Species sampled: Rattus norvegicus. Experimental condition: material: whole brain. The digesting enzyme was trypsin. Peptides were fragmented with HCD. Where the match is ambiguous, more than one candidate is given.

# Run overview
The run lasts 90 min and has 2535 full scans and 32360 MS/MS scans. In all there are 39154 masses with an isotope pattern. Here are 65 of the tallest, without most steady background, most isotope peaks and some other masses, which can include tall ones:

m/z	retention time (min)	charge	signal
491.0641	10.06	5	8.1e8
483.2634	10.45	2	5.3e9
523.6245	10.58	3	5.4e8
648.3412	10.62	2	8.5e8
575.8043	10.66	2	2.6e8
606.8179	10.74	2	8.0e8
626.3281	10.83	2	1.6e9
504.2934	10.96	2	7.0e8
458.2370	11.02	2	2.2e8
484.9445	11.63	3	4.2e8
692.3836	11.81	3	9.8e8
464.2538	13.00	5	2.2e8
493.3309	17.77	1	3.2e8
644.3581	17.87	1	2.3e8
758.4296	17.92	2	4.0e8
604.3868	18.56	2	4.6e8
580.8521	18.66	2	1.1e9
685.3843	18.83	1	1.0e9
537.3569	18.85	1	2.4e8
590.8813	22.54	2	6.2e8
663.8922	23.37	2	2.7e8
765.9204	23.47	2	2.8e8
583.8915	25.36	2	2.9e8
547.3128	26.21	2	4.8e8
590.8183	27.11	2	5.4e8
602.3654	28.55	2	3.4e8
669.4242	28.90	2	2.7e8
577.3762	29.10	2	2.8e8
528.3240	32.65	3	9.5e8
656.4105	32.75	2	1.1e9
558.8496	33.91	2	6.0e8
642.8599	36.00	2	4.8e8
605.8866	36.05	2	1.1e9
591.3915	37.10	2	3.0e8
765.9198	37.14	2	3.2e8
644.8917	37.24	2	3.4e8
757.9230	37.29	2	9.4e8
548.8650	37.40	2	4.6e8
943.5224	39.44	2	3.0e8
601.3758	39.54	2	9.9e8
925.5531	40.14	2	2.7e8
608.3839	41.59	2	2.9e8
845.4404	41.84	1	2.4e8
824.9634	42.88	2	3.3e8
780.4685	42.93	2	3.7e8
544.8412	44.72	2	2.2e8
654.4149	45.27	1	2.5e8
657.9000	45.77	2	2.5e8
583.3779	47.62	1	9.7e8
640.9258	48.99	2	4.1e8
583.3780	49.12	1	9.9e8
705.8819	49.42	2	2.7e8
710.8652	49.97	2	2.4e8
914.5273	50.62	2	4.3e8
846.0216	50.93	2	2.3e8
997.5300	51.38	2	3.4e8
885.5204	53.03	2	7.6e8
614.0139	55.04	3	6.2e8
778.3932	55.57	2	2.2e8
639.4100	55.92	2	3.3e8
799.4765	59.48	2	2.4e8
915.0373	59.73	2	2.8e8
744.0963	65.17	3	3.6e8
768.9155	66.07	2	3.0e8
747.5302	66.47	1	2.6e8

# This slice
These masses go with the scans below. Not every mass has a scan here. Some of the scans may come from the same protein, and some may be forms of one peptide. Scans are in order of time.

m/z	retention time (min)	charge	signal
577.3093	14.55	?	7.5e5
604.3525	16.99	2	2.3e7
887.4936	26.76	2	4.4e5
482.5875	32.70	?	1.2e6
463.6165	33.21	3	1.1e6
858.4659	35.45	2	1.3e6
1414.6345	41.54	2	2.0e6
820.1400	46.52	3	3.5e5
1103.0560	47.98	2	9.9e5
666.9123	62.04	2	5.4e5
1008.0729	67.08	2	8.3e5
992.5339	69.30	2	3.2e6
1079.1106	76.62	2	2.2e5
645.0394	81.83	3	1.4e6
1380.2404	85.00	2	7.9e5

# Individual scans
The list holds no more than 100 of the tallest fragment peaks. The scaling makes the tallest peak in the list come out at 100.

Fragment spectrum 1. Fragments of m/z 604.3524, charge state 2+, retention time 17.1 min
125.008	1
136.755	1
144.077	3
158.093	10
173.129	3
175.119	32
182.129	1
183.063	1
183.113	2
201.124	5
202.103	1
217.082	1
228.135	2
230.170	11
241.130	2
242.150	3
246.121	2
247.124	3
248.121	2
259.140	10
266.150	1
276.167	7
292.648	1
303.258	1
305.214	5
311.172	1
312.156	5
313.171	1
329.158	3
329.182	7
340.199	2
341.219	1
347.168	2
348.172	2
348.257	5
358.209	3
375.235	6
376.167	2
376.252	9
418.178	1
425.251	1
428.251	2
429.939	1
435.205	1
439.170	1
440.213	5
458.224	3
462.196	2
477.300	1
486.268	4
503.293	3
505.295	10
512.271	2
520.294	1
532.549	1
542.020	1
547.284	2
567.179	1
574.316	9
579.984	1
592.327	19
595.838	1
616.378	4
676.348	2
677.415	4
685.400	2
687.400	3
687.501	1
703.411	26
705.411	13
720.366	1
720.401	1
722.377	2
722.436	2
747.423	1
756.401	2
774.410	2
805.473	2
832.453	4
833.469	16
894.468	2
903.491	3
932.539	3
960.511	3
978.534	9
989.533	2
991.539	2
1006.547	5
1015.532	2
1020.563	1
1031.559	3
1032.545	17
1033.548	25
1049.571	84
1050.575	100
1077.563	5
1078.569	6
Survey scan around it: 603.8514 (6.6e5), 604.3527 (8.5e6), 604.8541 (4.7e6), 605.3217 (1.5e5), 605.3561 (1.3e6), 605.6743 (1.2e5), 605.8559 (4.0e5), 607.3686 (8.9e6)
Peak labels: y1 at 175.119 | y2 at 276.167 | y3 at 375.235 | y4 at 503.293 | y5 at 616.378 | y6 at 703.411 | y7 at 832.453 | b1 at 376.252 | b2 at 505.295 | b3 at 592.327 | b4 at 705.411 | b5 at 833.469 | b6 at 932.539 | y1-NH3 at 158.093 | y2-NH3 at 259.140 | y3-NH3 at 358.209 | y4-NH3 at 486.268 | y6-H2O at 685.400 | b3-H2O at 574.316 | b4-H2O at 687.400 | a1 at 348.257 | a2 at 477.300 | a4 at 677.415 | a5 at 805.473 | parent-NH3(2+) at 595.838 | internal SLQ-H2O at 311.172 | internal SLQ at 329.182 | internal LQV at 341.219 | internal SLQV at 428.251 | internal ESLQ at 458.224 | intact tag at 305.214
Rank 1: (tmtpro)-AESLQVTR [firm]

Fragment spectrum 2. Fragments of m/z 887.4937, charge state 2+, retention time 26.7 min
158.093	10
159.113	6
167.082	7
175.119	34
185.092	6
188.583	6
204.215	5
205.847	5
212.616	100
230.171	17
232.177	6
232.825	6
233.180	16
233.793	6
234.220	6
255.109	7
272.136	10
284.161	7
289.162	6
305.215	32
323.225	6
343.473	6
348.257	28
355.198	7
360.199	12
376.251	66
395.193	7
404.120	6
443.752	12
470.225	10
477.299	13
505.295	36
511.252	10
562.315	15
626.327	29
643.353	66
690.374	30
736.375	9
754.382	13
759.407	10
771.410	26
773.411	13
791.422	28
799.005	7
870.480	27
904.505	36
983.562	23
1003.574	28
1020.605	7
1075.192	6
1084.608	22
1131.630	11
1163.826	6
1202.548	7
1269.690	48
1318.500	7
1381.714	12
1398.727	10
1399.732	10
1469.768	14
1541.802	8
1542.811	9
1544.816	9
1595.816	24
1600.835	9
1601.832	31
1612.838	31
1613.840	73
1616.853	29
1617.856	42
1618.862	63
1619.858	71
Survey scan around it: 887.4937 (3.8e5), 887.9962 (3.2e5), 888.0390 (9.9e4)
Peak labels: y1 at 175.119 | y2 at 289.162 | y3 at 360.199 | y6 at 643.353 | y7 at 771.410 | y8 at 870.480 | y9 at 983.562 | y10 at 1084.608 | y12 at 1269.690 | y13 at 1398.727 | b1 at 376.251 | b2 at 505.295 | b3 at 562.315 | b4 at 690.374 | b5 at 791.422 | b6 at 904.505 | b7 at 1003.574 | b8 at 1131.630 | y1-NH3 at 158.093 | y2-NH3 at 272.136 | y6-NH3 at 626.327 | y7-NH3 at 754.382 | y13-NH3 at 1381.714 | b5-H2O at 773.411 | a1 at 348.257 | a2 at 477.299 | internal PS-H2O at 167.082 | internal PS at 185.092 | internal PSV at 284.161 | internal PSVA at 355.198 | intact tag at 305.215 | y13+i at 1399.732
Rank 1: (tmtpro)-AEGQTLVQPSVANR [firm]

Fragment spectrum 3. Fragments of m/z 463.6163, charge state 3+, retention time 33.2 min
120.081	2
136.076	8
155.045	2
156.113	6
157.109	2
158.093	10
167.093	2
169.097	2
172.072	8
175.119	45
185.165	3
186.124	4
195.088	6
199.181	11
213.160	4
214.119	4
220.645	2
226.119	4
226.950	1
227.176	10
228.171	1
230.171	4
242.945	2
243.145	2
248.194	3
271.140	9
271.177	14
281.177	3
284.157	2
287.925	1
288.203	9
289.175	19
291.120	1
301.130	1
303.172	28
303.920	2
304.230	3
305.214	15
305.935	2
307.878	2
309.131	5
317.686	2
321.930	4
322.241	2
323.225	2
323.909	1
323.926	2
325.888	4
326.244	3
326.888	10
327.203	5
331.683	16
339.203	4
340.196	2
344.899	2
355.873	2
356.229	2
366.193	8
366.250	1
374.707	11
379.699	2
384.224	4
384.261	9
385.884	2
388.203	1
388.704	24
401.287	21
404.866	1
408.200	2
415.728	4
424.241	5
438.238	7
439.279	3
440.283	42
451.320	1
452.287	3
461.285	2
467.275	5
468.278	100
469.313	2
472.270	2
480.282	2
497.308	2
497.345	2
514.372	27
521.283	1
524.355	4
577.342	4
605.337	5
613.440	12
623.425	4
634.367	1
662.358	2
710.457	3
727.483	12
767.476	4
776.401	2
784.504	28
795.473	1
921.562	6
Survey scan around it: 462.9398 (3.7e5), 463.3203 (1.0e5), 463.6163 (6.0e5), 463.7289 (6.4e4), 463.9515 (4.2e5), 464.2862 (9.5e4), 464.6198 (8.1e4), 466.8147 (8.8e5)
Peak labels: y1 at 175.119 | y2 at 288.203 | y3 at 401.287 | y4 at 514.372 | y5 at 613.440 | y6 at 727.483 | y7 at 784.504 | y8 at 921.562 | y8(2+) at 461.285 | b1 at 468.278 | b2 at 605.337 | b2(2+) at 303.172 | b3 at 662.358 | b3(2+) at 331.683 | b4 at 776.401 | b4(2+) at 388.704 | b5(2+) at 438.238 | y1-H2O at 157.109 | y1-NH3 at 158.093 | y2-NH3 at 271.177 | y3-NH3 at 384.261 | y4-NH3 at 497.345 | y6-NH3 at 710.457 | y7-NH3 at 767.476 | b4-H2O(2+) at 379.699 | a1 at 440.283 | a2 at 577.342 | a3 at 634.367 | internal HG-CO at 167.093 | internal GN at 172.072 | internal VI-CO at 185.165 | internal NV-CO at 186.124 | internal HG at 195.088 | internal IL-CO at 199.181 | internal VI at 213.160 | internal NV at 214.119 | internal IL at 227.176 | internal GNV at 271.140 | internal HGN at 309.131 | internal VIL at 326.244 | internal NVI at 327.203 | internal GNVI at 384.224 | internal HGNV at 408.200 | imm(Y) at 136.076 | intact tag at 305.214
Rank 1: (tmtpro)-YHGNVILLR [firm]

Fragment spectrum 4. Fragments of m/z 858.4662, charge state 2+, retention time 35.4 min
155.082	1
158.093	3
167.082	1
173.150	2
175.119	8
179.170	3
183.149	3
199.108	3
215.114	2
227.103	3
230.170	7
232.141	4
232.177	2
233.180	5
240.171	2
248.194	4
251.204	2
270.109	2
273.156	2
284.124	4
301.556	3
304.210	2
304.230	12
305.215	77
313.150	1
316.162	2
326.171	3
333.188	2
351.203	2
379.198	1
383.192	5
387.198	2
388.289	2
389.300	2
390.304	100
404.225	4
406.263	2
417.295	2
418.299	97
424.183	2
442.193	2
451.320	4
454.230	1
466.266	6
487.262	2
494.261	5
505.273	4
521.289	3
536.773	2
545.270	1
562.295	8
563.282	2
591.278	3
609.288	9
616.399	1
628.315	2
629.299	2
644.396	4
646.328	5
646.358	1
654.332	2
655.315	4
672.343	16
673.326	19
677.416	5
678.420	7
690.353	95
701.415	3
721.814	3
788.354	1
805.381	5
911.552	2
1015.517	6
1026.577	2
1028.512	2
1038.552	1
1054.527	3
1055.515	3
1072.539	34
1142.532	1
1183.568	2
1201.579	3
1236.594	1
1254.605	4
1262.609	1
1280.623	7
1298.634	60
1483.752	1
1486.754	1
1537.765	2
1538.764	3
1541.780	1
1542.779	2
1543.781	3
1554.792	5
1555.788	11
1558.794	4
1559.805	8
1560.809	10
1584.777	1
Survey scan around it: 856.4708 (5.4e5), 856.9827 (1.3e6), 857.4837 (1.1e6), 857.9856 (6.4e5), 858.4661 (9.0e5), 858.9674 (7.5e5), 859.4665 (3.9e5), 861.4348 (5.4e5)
Peak labels: y1 at 175.119 | y2 at 232.141 | y3 at 333.188 | y4 at 404.225 | y5 at 505.273 | y6 at 562.295 | y7 at 690.353 | y8 at 805.381 | y10 at 1015.517 | y11 at 1072.539 | y11(2+) at 536.773 | y12 at 1201.579 | y13 at 1298.634 | b1 at 418.299 | b3 at 644.396 | b4 at 701.415 | b6 at 911.552 | b7 at 1026.577 | y1-NH3 at 158.093 | y2-NH3 at 215.114 | y3-NH3 at 316.162 | y4-NH3 at 387.198 | y5-H2O at 487.262 | y6-NH3 at 545.270 | y7-H2O at 672.343 | y7-NH3 at 673.326 | y8-NH3 at 788.354 | y11-H2O at 1054.527 | y11-NH3 at 1055.515 | y12-H2O at 1183.568 | y13-H2O at 1280.623 | a1 at 390.304 | a3 at 616.399 | internal GP at 155.082 | internal PE-CO at 199.108 | internal PE at 227.103 | internal PEG at 284.124 | internal PID at 326.171 | internal GPID at 383.192 | internal PIDQ at 454.230 | internal PEGPI at 494.261 | internal PEGPID at 609.288 | intact tag at 305.215
Rank 1: (tmtpro)-IPEGPIDQGTATGR [firm]

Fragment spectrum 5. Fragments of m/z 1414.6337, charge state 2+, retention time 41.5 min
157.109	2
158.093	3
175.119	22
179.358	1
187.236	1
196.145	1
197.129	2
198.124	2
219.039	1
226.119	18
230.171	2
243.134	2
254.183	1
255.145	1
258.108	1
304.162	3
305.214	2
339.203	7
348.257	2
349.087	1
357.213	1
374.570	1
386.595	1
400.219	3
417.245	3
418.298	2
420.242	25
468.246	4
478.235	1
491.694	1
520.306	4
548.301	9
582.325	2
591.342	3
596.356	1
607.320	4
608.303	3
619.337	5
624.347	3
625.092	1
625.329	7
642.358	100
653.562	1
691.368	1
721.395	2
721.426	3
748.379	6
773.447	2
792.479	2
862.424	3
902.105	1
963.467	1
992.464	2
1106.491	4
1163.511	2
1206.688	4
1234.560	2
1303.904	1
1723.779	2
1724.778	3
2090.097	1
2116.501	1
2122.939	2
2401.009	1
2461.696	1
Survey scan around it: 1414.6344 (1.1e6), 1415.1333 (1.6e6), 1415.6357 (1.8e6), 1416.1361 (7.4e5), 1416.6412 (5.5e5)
Peak labels: y1 at 175.119 | y2 at 304.162 | y3 at 417.245 | y5 at 642.358 | b1 at 420.242 | b2 at 548.301 | b3 at 619.337 | b4 at 748.379 | b5 at 862.424 | b7 at 1106.491 | b8 at 1163.511 | b9 at 1234.560 | y1-H2O at 157.109 | y1-NH3 at 158.093 | y3-NH3 at 400.219 | y5-H2O at 624.347 | y5-NH3 at 625.329 | a2 at 520.306 | a3 at 591.342 | internal PQ-CO at 198.124 | internal PQ at 226.119 | internal LE at 243.134 | internal QE at 258.108 | internal PQL at 339.203 | internal PQLE at 468.246 | intact tag at 305.214
Rank 1: (tmtpro)-DQAENEDGAQENTFSMDPQLER [firm]

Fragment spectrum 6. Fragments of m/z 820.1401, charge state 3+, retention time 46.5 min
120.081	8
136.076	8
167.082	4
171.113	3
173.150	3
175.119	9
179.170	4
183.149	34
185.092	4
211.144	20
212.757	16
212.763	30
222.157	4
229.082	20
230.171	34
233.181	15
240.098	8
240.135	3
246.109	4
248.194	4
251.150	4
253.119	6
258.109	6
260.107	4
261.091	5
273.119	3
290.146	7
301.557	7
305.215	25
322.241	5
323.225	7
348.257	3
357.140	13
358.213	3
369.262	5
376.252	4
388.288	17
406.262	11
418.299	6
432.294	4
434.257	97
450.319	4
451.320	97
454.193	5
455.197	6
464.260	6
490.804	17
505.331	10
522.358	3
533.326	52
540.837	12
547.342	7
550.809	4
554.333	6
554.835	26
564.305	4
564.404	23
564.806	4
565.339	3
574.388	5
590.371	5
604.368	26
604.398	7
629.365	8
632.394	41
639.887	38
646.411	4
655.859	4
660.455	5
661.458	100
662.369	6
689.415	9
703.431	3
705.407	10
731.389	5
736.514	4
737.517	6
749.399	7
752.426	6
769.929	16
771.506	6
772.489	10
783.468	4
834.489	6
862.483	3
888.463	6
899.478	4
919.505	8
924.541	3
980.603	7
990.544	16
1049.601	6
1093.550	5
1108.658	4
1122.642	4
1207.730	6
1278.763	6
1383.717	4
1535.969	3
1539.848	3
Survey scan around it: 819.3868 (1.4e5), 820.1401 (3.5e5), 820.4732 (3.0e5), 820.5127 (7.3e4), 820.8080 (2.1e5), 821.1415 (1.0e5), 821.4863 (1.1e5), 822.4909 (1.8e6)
Peak labels: y1 at 451.320 | y2 at 564.404 | y3 at 661.458 | y6 at 1049.601 | b1 at 737.517 | b1(2+) at 369.262 | b3 at 980.603 | b3(2+) at 490.804 | b5 at 1108.658 | b5(2+) at 554.835 | b6 at 1207.730 | b6(2+) at 604.368 | b7 at 1278.763 | b7(2+) at 639.887 | b8(2+) at 705.407 | b9(2+) at 769.929 | b11(2+) at 899.478 | y4-H2O at 771.506 | y4-NH3 at 772.489 | y11-NH3(2+) at 731.389 | intact tag at 305.215
Rank 1: (tmtpro)-K(tmtpro)QDGAVAMEMQPLK(tmtpro) [firm]

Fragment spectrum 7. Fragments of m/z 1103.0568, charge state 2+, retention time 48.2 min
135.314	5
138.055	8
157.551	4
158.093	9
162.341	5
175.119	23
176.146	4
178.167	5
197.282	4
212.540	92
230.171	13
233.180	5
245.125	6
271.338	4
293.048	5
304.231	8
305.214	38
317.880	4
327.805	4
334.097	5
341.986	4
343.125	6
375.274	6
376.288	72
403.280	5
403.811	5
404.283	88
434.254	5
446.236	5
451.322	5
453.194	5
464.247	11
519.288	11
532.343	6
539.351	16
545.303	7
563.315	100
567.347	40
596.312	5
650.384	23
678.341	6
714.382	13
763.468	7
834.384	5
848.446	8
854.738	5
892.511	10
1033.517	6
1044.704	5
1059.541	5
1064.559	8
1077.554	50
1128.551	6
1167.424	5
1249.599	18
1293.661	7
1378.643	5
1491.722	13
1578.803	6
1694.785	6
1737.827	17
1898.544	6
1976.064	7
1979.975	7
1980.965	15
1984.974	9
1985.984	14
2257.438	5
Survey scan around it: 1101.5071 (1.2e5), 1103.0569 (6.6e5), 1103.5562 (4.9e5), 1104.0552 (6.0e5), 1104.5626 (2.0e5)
Peak labels: y1 at 175.119 | y4 at 464.247 | y5 at 563.315 | y6 at 678.341 | y8 at 848.446 | y10 at 1077.554 | y12 at 1249.599 | y13 at 1378.643 | y14 at 1491.722 | b1 at 404.283 | b2 at 567.347 | b3 at 714.382 | b7 at 1128.551 | y1-NH3 at 158.093 | y2-NH3 at 245.125 | y4-H2O at 446.236 | y5-H2O at 545.303 | y10-H2O at 1059.541 | y16-CH4SO at 1737.827 | b3-CH4SO at 650.384 | b4-CH4SO at 763.468 | b5-CH4SO at 892.511 | b7-CH4SO at 1064.559 | b9-CH4SO at 1293.661 | b12-CH4SO at 1578.803 | a1 at 376.288 | a2 at 539.351 | intact tag at 305.214
Rank 1: (tmtpro)-VYM(ox)LEGDTQVADVTTSR [firm]

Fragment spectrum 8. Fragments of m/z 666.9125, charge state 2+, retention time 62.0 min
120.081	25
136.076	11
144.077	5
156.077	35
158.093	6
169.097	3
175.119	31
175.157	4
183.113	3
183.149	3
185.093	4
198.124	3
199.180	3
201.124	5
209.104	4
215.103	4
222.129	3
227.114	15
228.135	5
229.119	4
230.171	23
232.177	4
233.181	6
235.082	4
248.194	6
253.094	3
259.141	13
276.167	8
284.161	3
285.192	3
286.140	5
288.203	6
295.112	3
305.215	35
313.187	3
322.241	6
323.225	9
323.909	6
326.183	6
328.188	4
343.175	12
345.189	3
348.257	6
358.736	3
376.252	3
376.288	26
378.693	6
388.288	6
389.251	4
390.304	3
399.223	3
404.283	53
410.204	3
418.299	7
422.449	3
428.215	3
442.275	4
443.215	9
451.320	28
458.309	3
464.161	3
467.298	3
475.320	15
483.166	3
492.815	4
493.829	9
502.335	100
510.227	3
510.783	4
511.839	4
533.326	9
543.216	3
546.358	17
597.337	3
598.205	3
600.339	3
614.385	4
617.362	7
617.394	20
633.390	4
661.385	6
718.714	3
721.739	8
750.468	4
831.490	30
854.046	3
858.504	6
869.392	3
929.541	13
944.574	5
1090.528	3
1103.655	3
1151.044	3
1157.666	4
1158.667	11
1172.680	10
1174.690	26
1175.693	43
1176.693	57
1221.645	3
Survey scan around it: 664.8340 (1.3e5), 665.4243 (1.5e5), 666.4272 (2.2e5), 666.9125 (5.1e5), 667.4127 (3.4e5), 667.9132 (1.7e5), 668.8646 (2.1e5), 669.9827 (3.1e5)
Peak labels: y1 at 175.119 | y2 at 276.167 | y3 at 389.251 | y4 at 502.335 | y5 at 617.362 | y8 at 858.504 | y9 at 929.541 | b1 at 404.283 | b2 at 475.320 | b3 at 546.358 | b4 at 617.394 | b6 at 831.490 | b7 at 944.574 | y1-NH3 at 158.093 | y2-NH3 at 259.141 | y5-NH3 at 600.339 | a1 at 376.288 | internal AVD at 286.140 | internal AAAV at 313.187 | internal VDL at 328.188 | internal AVDL at 399.223 | intact tag at 305.215
Rank 1: (tmtpro)-VAAAVDLITR [firm]

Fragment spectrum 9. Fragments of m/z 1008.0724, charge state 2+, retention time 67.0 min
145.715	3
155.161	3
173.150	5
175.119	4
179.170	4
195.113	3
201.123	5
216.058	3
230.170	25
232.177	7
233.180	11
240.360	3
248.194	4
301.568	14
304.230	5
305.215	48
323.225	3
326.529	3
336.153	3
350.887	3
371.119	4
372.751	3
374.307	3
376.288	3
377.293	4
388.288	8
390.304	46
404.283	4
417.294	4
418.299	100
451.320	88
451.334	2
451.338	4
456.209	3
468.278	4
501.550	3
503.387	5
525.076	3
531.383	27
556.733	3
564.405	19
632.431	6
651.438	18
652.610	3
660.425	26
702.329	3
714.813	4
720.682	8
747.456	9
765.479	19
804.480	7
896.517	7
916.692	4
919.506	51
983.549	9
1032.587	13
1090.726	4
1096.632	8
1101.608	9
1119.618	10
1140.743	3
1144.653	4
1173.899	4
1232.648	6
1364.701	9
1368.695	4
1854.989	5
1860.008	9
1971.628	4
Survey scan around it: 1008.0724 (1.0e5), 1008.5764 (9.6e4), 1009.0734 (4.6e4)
Peak labels: y1 at 451.320 | y2 at 564.405 | y3 at 651.438 | y4 at 765.479 | y5 at 896.517 | y6 at 983.549 | y7 at 1096.632 | b1 at 418.299 | b2 at 531.383 | b3 at 660.425 | b4 at 747.456 | b5 at 804.480 | b6 at 919.506 | b7 at 1032.587 | b8 at 1119.618 | b10 at 1364.701 | b8-H2O at 1101.608 | b9-H2O at 1232.648 | a1 at 390.304 | a2 at 503.387 | a3 at 632.431 | internal LS at 201.123 | intact tag at 305.215
Rank 1: (tmtpro)-LLESGDLSMNSIK(tmtpro) [firm]

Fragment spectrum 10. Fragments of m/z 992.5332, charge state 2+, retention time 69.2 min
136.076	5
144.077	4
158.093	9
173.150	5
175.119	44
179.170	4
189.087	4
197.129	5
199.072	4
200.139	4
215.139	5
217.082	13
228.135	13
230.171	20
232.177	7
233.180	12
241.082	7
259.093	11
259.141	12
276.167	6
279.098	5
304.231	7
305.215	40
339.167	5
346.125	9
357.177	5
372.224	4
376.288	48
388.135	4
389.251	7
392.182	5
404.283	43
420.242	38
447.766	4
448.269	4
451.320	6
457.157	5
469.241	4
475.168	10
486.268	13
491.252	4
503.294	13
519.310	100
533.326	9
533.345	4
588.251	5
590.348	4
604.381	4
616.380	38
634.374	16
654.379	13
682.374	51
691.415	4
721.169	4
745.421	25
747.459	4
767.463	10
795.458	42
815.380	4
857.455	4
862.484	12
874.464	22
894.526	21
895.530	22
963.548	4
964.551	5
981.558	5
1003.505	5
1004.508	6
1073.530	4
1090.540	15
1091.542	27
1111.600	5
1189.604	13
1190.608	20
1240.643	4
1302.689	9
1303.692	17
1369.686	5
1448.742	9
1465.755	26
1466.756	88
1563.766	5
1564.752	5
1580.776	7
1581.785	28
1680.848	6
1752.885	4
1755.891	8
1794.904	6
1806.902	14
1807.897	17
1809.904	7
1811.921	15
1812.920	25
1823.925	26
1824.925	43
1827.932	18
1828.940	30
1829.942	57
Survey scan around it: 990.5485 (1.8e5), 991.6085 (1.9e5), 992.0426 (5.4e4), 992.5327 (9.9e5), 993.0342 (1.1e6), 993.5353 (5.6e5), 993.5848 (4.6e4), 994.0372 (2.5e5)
Peak labels: y1 at 175.119 | y2 at 276.167 | y3 at 389.251 | y4 at 503.294 | y5 at 616.380 | y6 at 745.421 | y7 at 874.464 | y8 at 1003.505 | y9 at 1090.540 | y10 at 1189.604 | y11 at 1302.689 | y12 at 1465.755 | y13 at 1580.776 | b1 at 404.283 | b2 at 519.310 | b3 at 682.374 | b4 at 795.458 | b5 at 894.526 | b6 at 981.558 | y1-NH3 at 158.093 | y2-NH3 at 259.141 | y3-NH3 at 372.224 | y4-NH3 at 486.268 | y13-NH3 at 1563.766 | b6-H2O at 963.548 | a1 at 376.288 | a3 at 654.379 | a4 at 767.463 | internal SE-CO at 189.087 | internal LT-H2O at 197.129 | internal SE-H2O at 199.072 | internal IN-CO at 200.139 | internal LT at 215.139 | internal SE at 217.082 | internal IN at 228.135 | internal EE-H2O at 241.082 | internal EE at 259.093 | internal DY at 279.098 | internal EIN-H2O at 339.167 | internal SEE at 346.125 | internal EIN at 357.177 | internal EEE at 388.135 | internal DYL at 392.182 | internal SEEE at 475.168 | internal DYLV at 491.252 | imm(Y) at 136.076 | intact tag at 305.215 | b5+i at 895.530 | b6-H2O+i at 964.551
Rank 1: (tmtpro)-VDYLVSEEEINLTR [firm]

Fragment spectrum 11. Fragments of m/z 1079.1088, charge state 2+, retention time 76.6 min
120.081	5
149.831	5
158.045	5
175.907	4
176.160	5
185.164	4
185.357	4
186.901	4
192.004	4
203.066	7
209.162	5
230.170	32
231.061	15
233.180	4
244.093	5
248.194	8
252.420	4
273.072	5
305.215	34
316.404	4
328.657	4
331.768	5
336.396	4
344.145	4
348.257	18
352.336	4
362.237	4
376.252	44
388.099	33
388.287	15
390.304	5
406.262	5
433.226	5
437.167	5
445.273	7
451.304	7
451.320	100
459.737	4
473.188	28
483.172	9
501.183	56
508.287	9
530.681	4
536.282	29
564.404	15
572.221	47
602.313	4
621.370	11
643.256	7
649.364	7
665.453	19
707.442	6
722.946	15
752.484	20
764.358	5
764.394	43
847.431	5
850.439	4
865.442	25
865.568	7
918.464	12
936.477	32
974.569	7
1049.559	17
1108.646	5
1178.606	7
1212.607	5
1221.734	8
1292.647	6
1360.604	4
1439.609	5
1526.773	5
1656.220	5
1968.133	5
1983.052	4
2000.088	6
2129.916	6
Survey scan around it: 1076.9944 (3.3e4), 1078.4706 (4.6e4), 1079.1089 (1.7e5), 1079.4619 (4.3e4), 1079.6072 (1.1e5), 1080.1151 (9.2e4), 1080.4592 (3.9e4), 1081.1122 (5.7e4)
Peak labels: y1 at 451.320 | y2 at 564.404 | y3 at 665.453 | y4 at 752.484 | y5 at 865.568 | y7 at 1108.646 | y8 at 1221.734 | b1 at 376.252 | b2 at 536.282 | b3 at 649.364 | b4 at 764.394 | b5 at 865.442 | b6 at 936.477 | b7 at 1049.559 | b8 at 1178.606 | b9 at 1292.647 | b5-H2O at 847.431 | b6-H2O at 918.464 | a1 at 348.257 | a2 at 508.287 | a3 at 621.370 | internal EN at 244.093 | intact tag at 305.215
Rank 1: (tmtpro)-AC(cam)IDTALENLSTLK(tmtpro) [firm]

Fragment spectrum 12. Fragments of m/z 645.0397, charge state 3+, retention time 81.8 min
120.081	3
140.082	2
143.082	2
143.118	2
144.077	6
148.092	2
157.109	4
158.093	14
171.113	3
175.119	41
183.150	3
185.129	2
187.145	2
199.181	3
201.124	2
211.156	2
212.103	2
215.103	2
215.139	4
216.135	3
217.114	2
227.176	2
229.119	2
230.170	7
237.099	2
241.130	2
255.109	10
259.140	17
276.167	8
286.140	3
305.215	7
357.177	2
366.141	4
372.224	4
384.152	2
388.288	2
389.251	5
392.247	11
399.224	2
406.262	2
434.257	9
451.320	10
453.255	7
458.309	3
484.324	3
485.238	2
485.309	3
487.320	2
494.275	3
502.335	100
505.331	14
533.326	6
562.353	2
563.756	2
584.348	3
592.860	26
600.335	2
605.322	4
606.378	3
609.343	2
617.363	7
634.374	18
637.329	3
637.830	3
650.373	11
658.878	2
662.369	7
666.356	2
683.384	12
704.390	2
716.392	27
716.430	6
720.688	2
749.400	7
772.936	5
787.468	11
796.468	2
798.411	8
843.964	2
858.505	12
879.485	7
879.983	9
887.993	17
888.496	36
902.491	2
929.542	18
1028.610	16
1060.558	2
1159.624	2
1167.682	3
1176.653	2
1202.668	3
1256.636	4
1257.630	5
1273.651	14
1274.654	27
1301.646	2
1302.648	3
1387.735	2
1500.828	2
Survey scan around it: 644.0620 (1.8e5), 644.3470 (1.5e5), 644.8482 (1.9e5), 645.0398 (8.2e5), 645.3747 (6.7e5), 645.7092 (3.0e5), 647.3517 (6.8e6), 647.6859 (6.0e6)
Relative to scan 8, this peptide measures about 600.29 Da heavier. Shared peaks include scan 8's y1, y2, y3, y4, y5, y8 and y9.
Peak labels: y1 at 175.119 | y2 at 276.167 | y3 at 389.251 | y4 at 502.335 | y5 at 617.363 | y6 at 716.430 | y7 at 787.468 | y8 at 858.505 | y9 at 929.542 | y10 at 1028.610 | y11(2+) at 592.860 | y12(2+) at 650.373 | b1 at 392.247 | b2 at 505.331 | b3 at 634.374 | b4 at 749.400 | b5(2+) at 453.255 | b9(2+) at 609.343 | b10(2+) at 658.878 | b11(2+) at 716.392 | b12(2+) at 772.936 | y1-H2O at 157.109 | y1-NH3 at 158.093 | y2-NH3 at 259.140 | y3-NH3 at 372.224 | y4-H2O at 484.324 | y4-NH3 at 485.309 | y5-NH3 at 600.335 | y11-NH3 at 1167.682 | y11-NH3(2+) at 584.348 | b2-H2O at 487.320 | b6-NH3(2+) at 494.275 | a3 at 606.378 | internal AA at 143.082 | internal VA-CO at 143.118 | internal VA at 171.113 | internal IT-CO at 187.145 | internal LI-CO at 199.181 | internal DL-CO at 201.124 | internal VD at 215.103 | internal IT at 215.139 | internal LI at 227.176 | internal DL at 229.119 | internal AVD at 286.140 | internal AAVD at 357.177 | internal AVDL at 399.224 | intact tag at 305.215
Rank 1: (tmtpro)-SLEDRVAAAVDLITR [firm]

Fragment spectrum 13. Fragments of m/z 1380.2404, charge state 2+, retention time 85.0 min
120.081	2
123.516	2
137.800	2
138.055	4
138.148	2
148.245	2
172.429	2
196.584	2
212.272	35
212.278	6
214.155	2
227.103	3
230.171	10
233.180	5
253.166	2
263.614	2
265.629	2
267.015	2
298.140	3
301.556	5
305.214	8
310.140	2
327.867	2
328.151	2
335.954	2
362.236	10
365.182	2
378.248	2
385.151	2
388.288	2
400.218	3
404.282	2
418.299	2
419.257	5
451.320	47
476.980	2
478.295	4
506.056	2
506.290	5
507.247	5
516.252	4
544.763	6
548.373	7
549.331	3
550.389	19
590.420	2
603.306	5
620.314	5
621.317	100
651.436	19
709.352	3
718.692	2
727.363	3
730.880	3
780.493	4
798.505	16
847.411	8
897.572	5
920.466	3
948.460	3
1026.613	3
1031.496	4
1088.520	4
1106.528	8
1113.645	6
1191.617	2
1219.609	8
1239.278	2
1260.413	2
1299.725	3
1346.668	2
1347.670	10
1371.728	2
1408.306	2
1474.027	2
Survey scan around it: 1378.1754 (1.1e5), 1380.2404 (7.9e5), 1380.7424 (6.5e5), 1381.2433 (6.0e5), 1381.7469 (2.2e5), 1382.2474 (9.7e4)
Peak labels: y1 at 451.320 | y2 at 550.389 | y3 at 651.436 | y4 at 798.505 | y5 at 897.572 | y6 at 1026.613 | y7 at 1113.645 | y8 at 1299.725 | b1 at 362.236 | b2 at 419.257 | b3 at 506.290 | b4 at 621.317 | b6 at 847.411 | b7 at 948.460 | b9 at 1106.528 | b10 at 1219.609 | b11 at 1347.670 | y4-H2O at 780.493 | b4-H2O at 603.306 | b8-H2O at 1031.496 | b9-H2O at 1088.520 | a3 at 478.295 | a7 at 920.466 | a10 at 1191.617 | parent-NH3(2+) at 1371.728 | internal PE at 227.103 | internal PET-H2O at 310.140 | internal PET at 328.151 | internal TGIQ at 400.218 | imm(F) at 120.081 | intact tag at 305.214
Rank 1: (tmtpro)-GGSDPETTGIQIWSEVFTVK(tmtpro) [firm]

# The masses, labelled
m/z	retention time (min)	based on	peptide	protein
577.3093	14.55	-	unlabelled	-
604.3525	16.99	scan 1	(tmtpro)-AESLQVTR	Nsf
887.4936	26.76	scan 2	(tmtpro)-AEGQTLVQPSVANR	Pkp4
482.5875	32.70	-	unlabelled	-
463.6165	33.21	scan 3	(tmtpro)-YHGNVILLR	Fasn
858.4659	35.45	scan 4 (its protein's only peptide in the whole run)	(tmtpro)-IPEGPIDQGTATGR	Fut8 (rests on one peptide)
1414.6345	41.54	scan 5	(tmtpro)-DQAENEDGAQENTFSMDPQLER	Dnm2
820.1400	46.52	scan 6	(tmtpro)-K(tmtpro)QDGAVAMEMQPLK(tmtpro)	Atp2b3
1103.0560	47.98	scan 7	(tmtpro)-VYM(ox)LEGDTQVADVTTSR	Fasn
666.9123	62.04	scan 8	(tmtpro)-VAAAVDLITR	Fasn
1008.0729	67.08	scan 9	(tmtpro)-LLESGDLSMNSIK(tmtpro)	Ap3d1
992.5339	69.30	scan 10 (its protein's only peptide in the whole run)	(tmtpro)-VDYLVSEEEINLTR	Synj2bp (rests on one peptide)
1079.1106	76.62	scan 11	(tmtpro)-AC(cam)IDTALENLSTLK(tmtpro)	Fasn
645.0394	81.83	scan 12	(tmtpro)-SLEDRVAAAVDLITR	Fasn
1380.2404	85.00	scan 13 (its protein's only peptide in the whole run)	(tmtpro)-GGSDPETTGIQIWSEVFTVK(tmtpro)	Atl3 (rests on one peptide)

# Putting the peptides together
- Scans 3, 7, 8, 11 and 12: 5 peptides of Fatty acid synthase (Fasn, P12785). These scans cover residues 1067-1083, 1221-1234, 2386-2400 and 2433-2441 of its 2505 residues.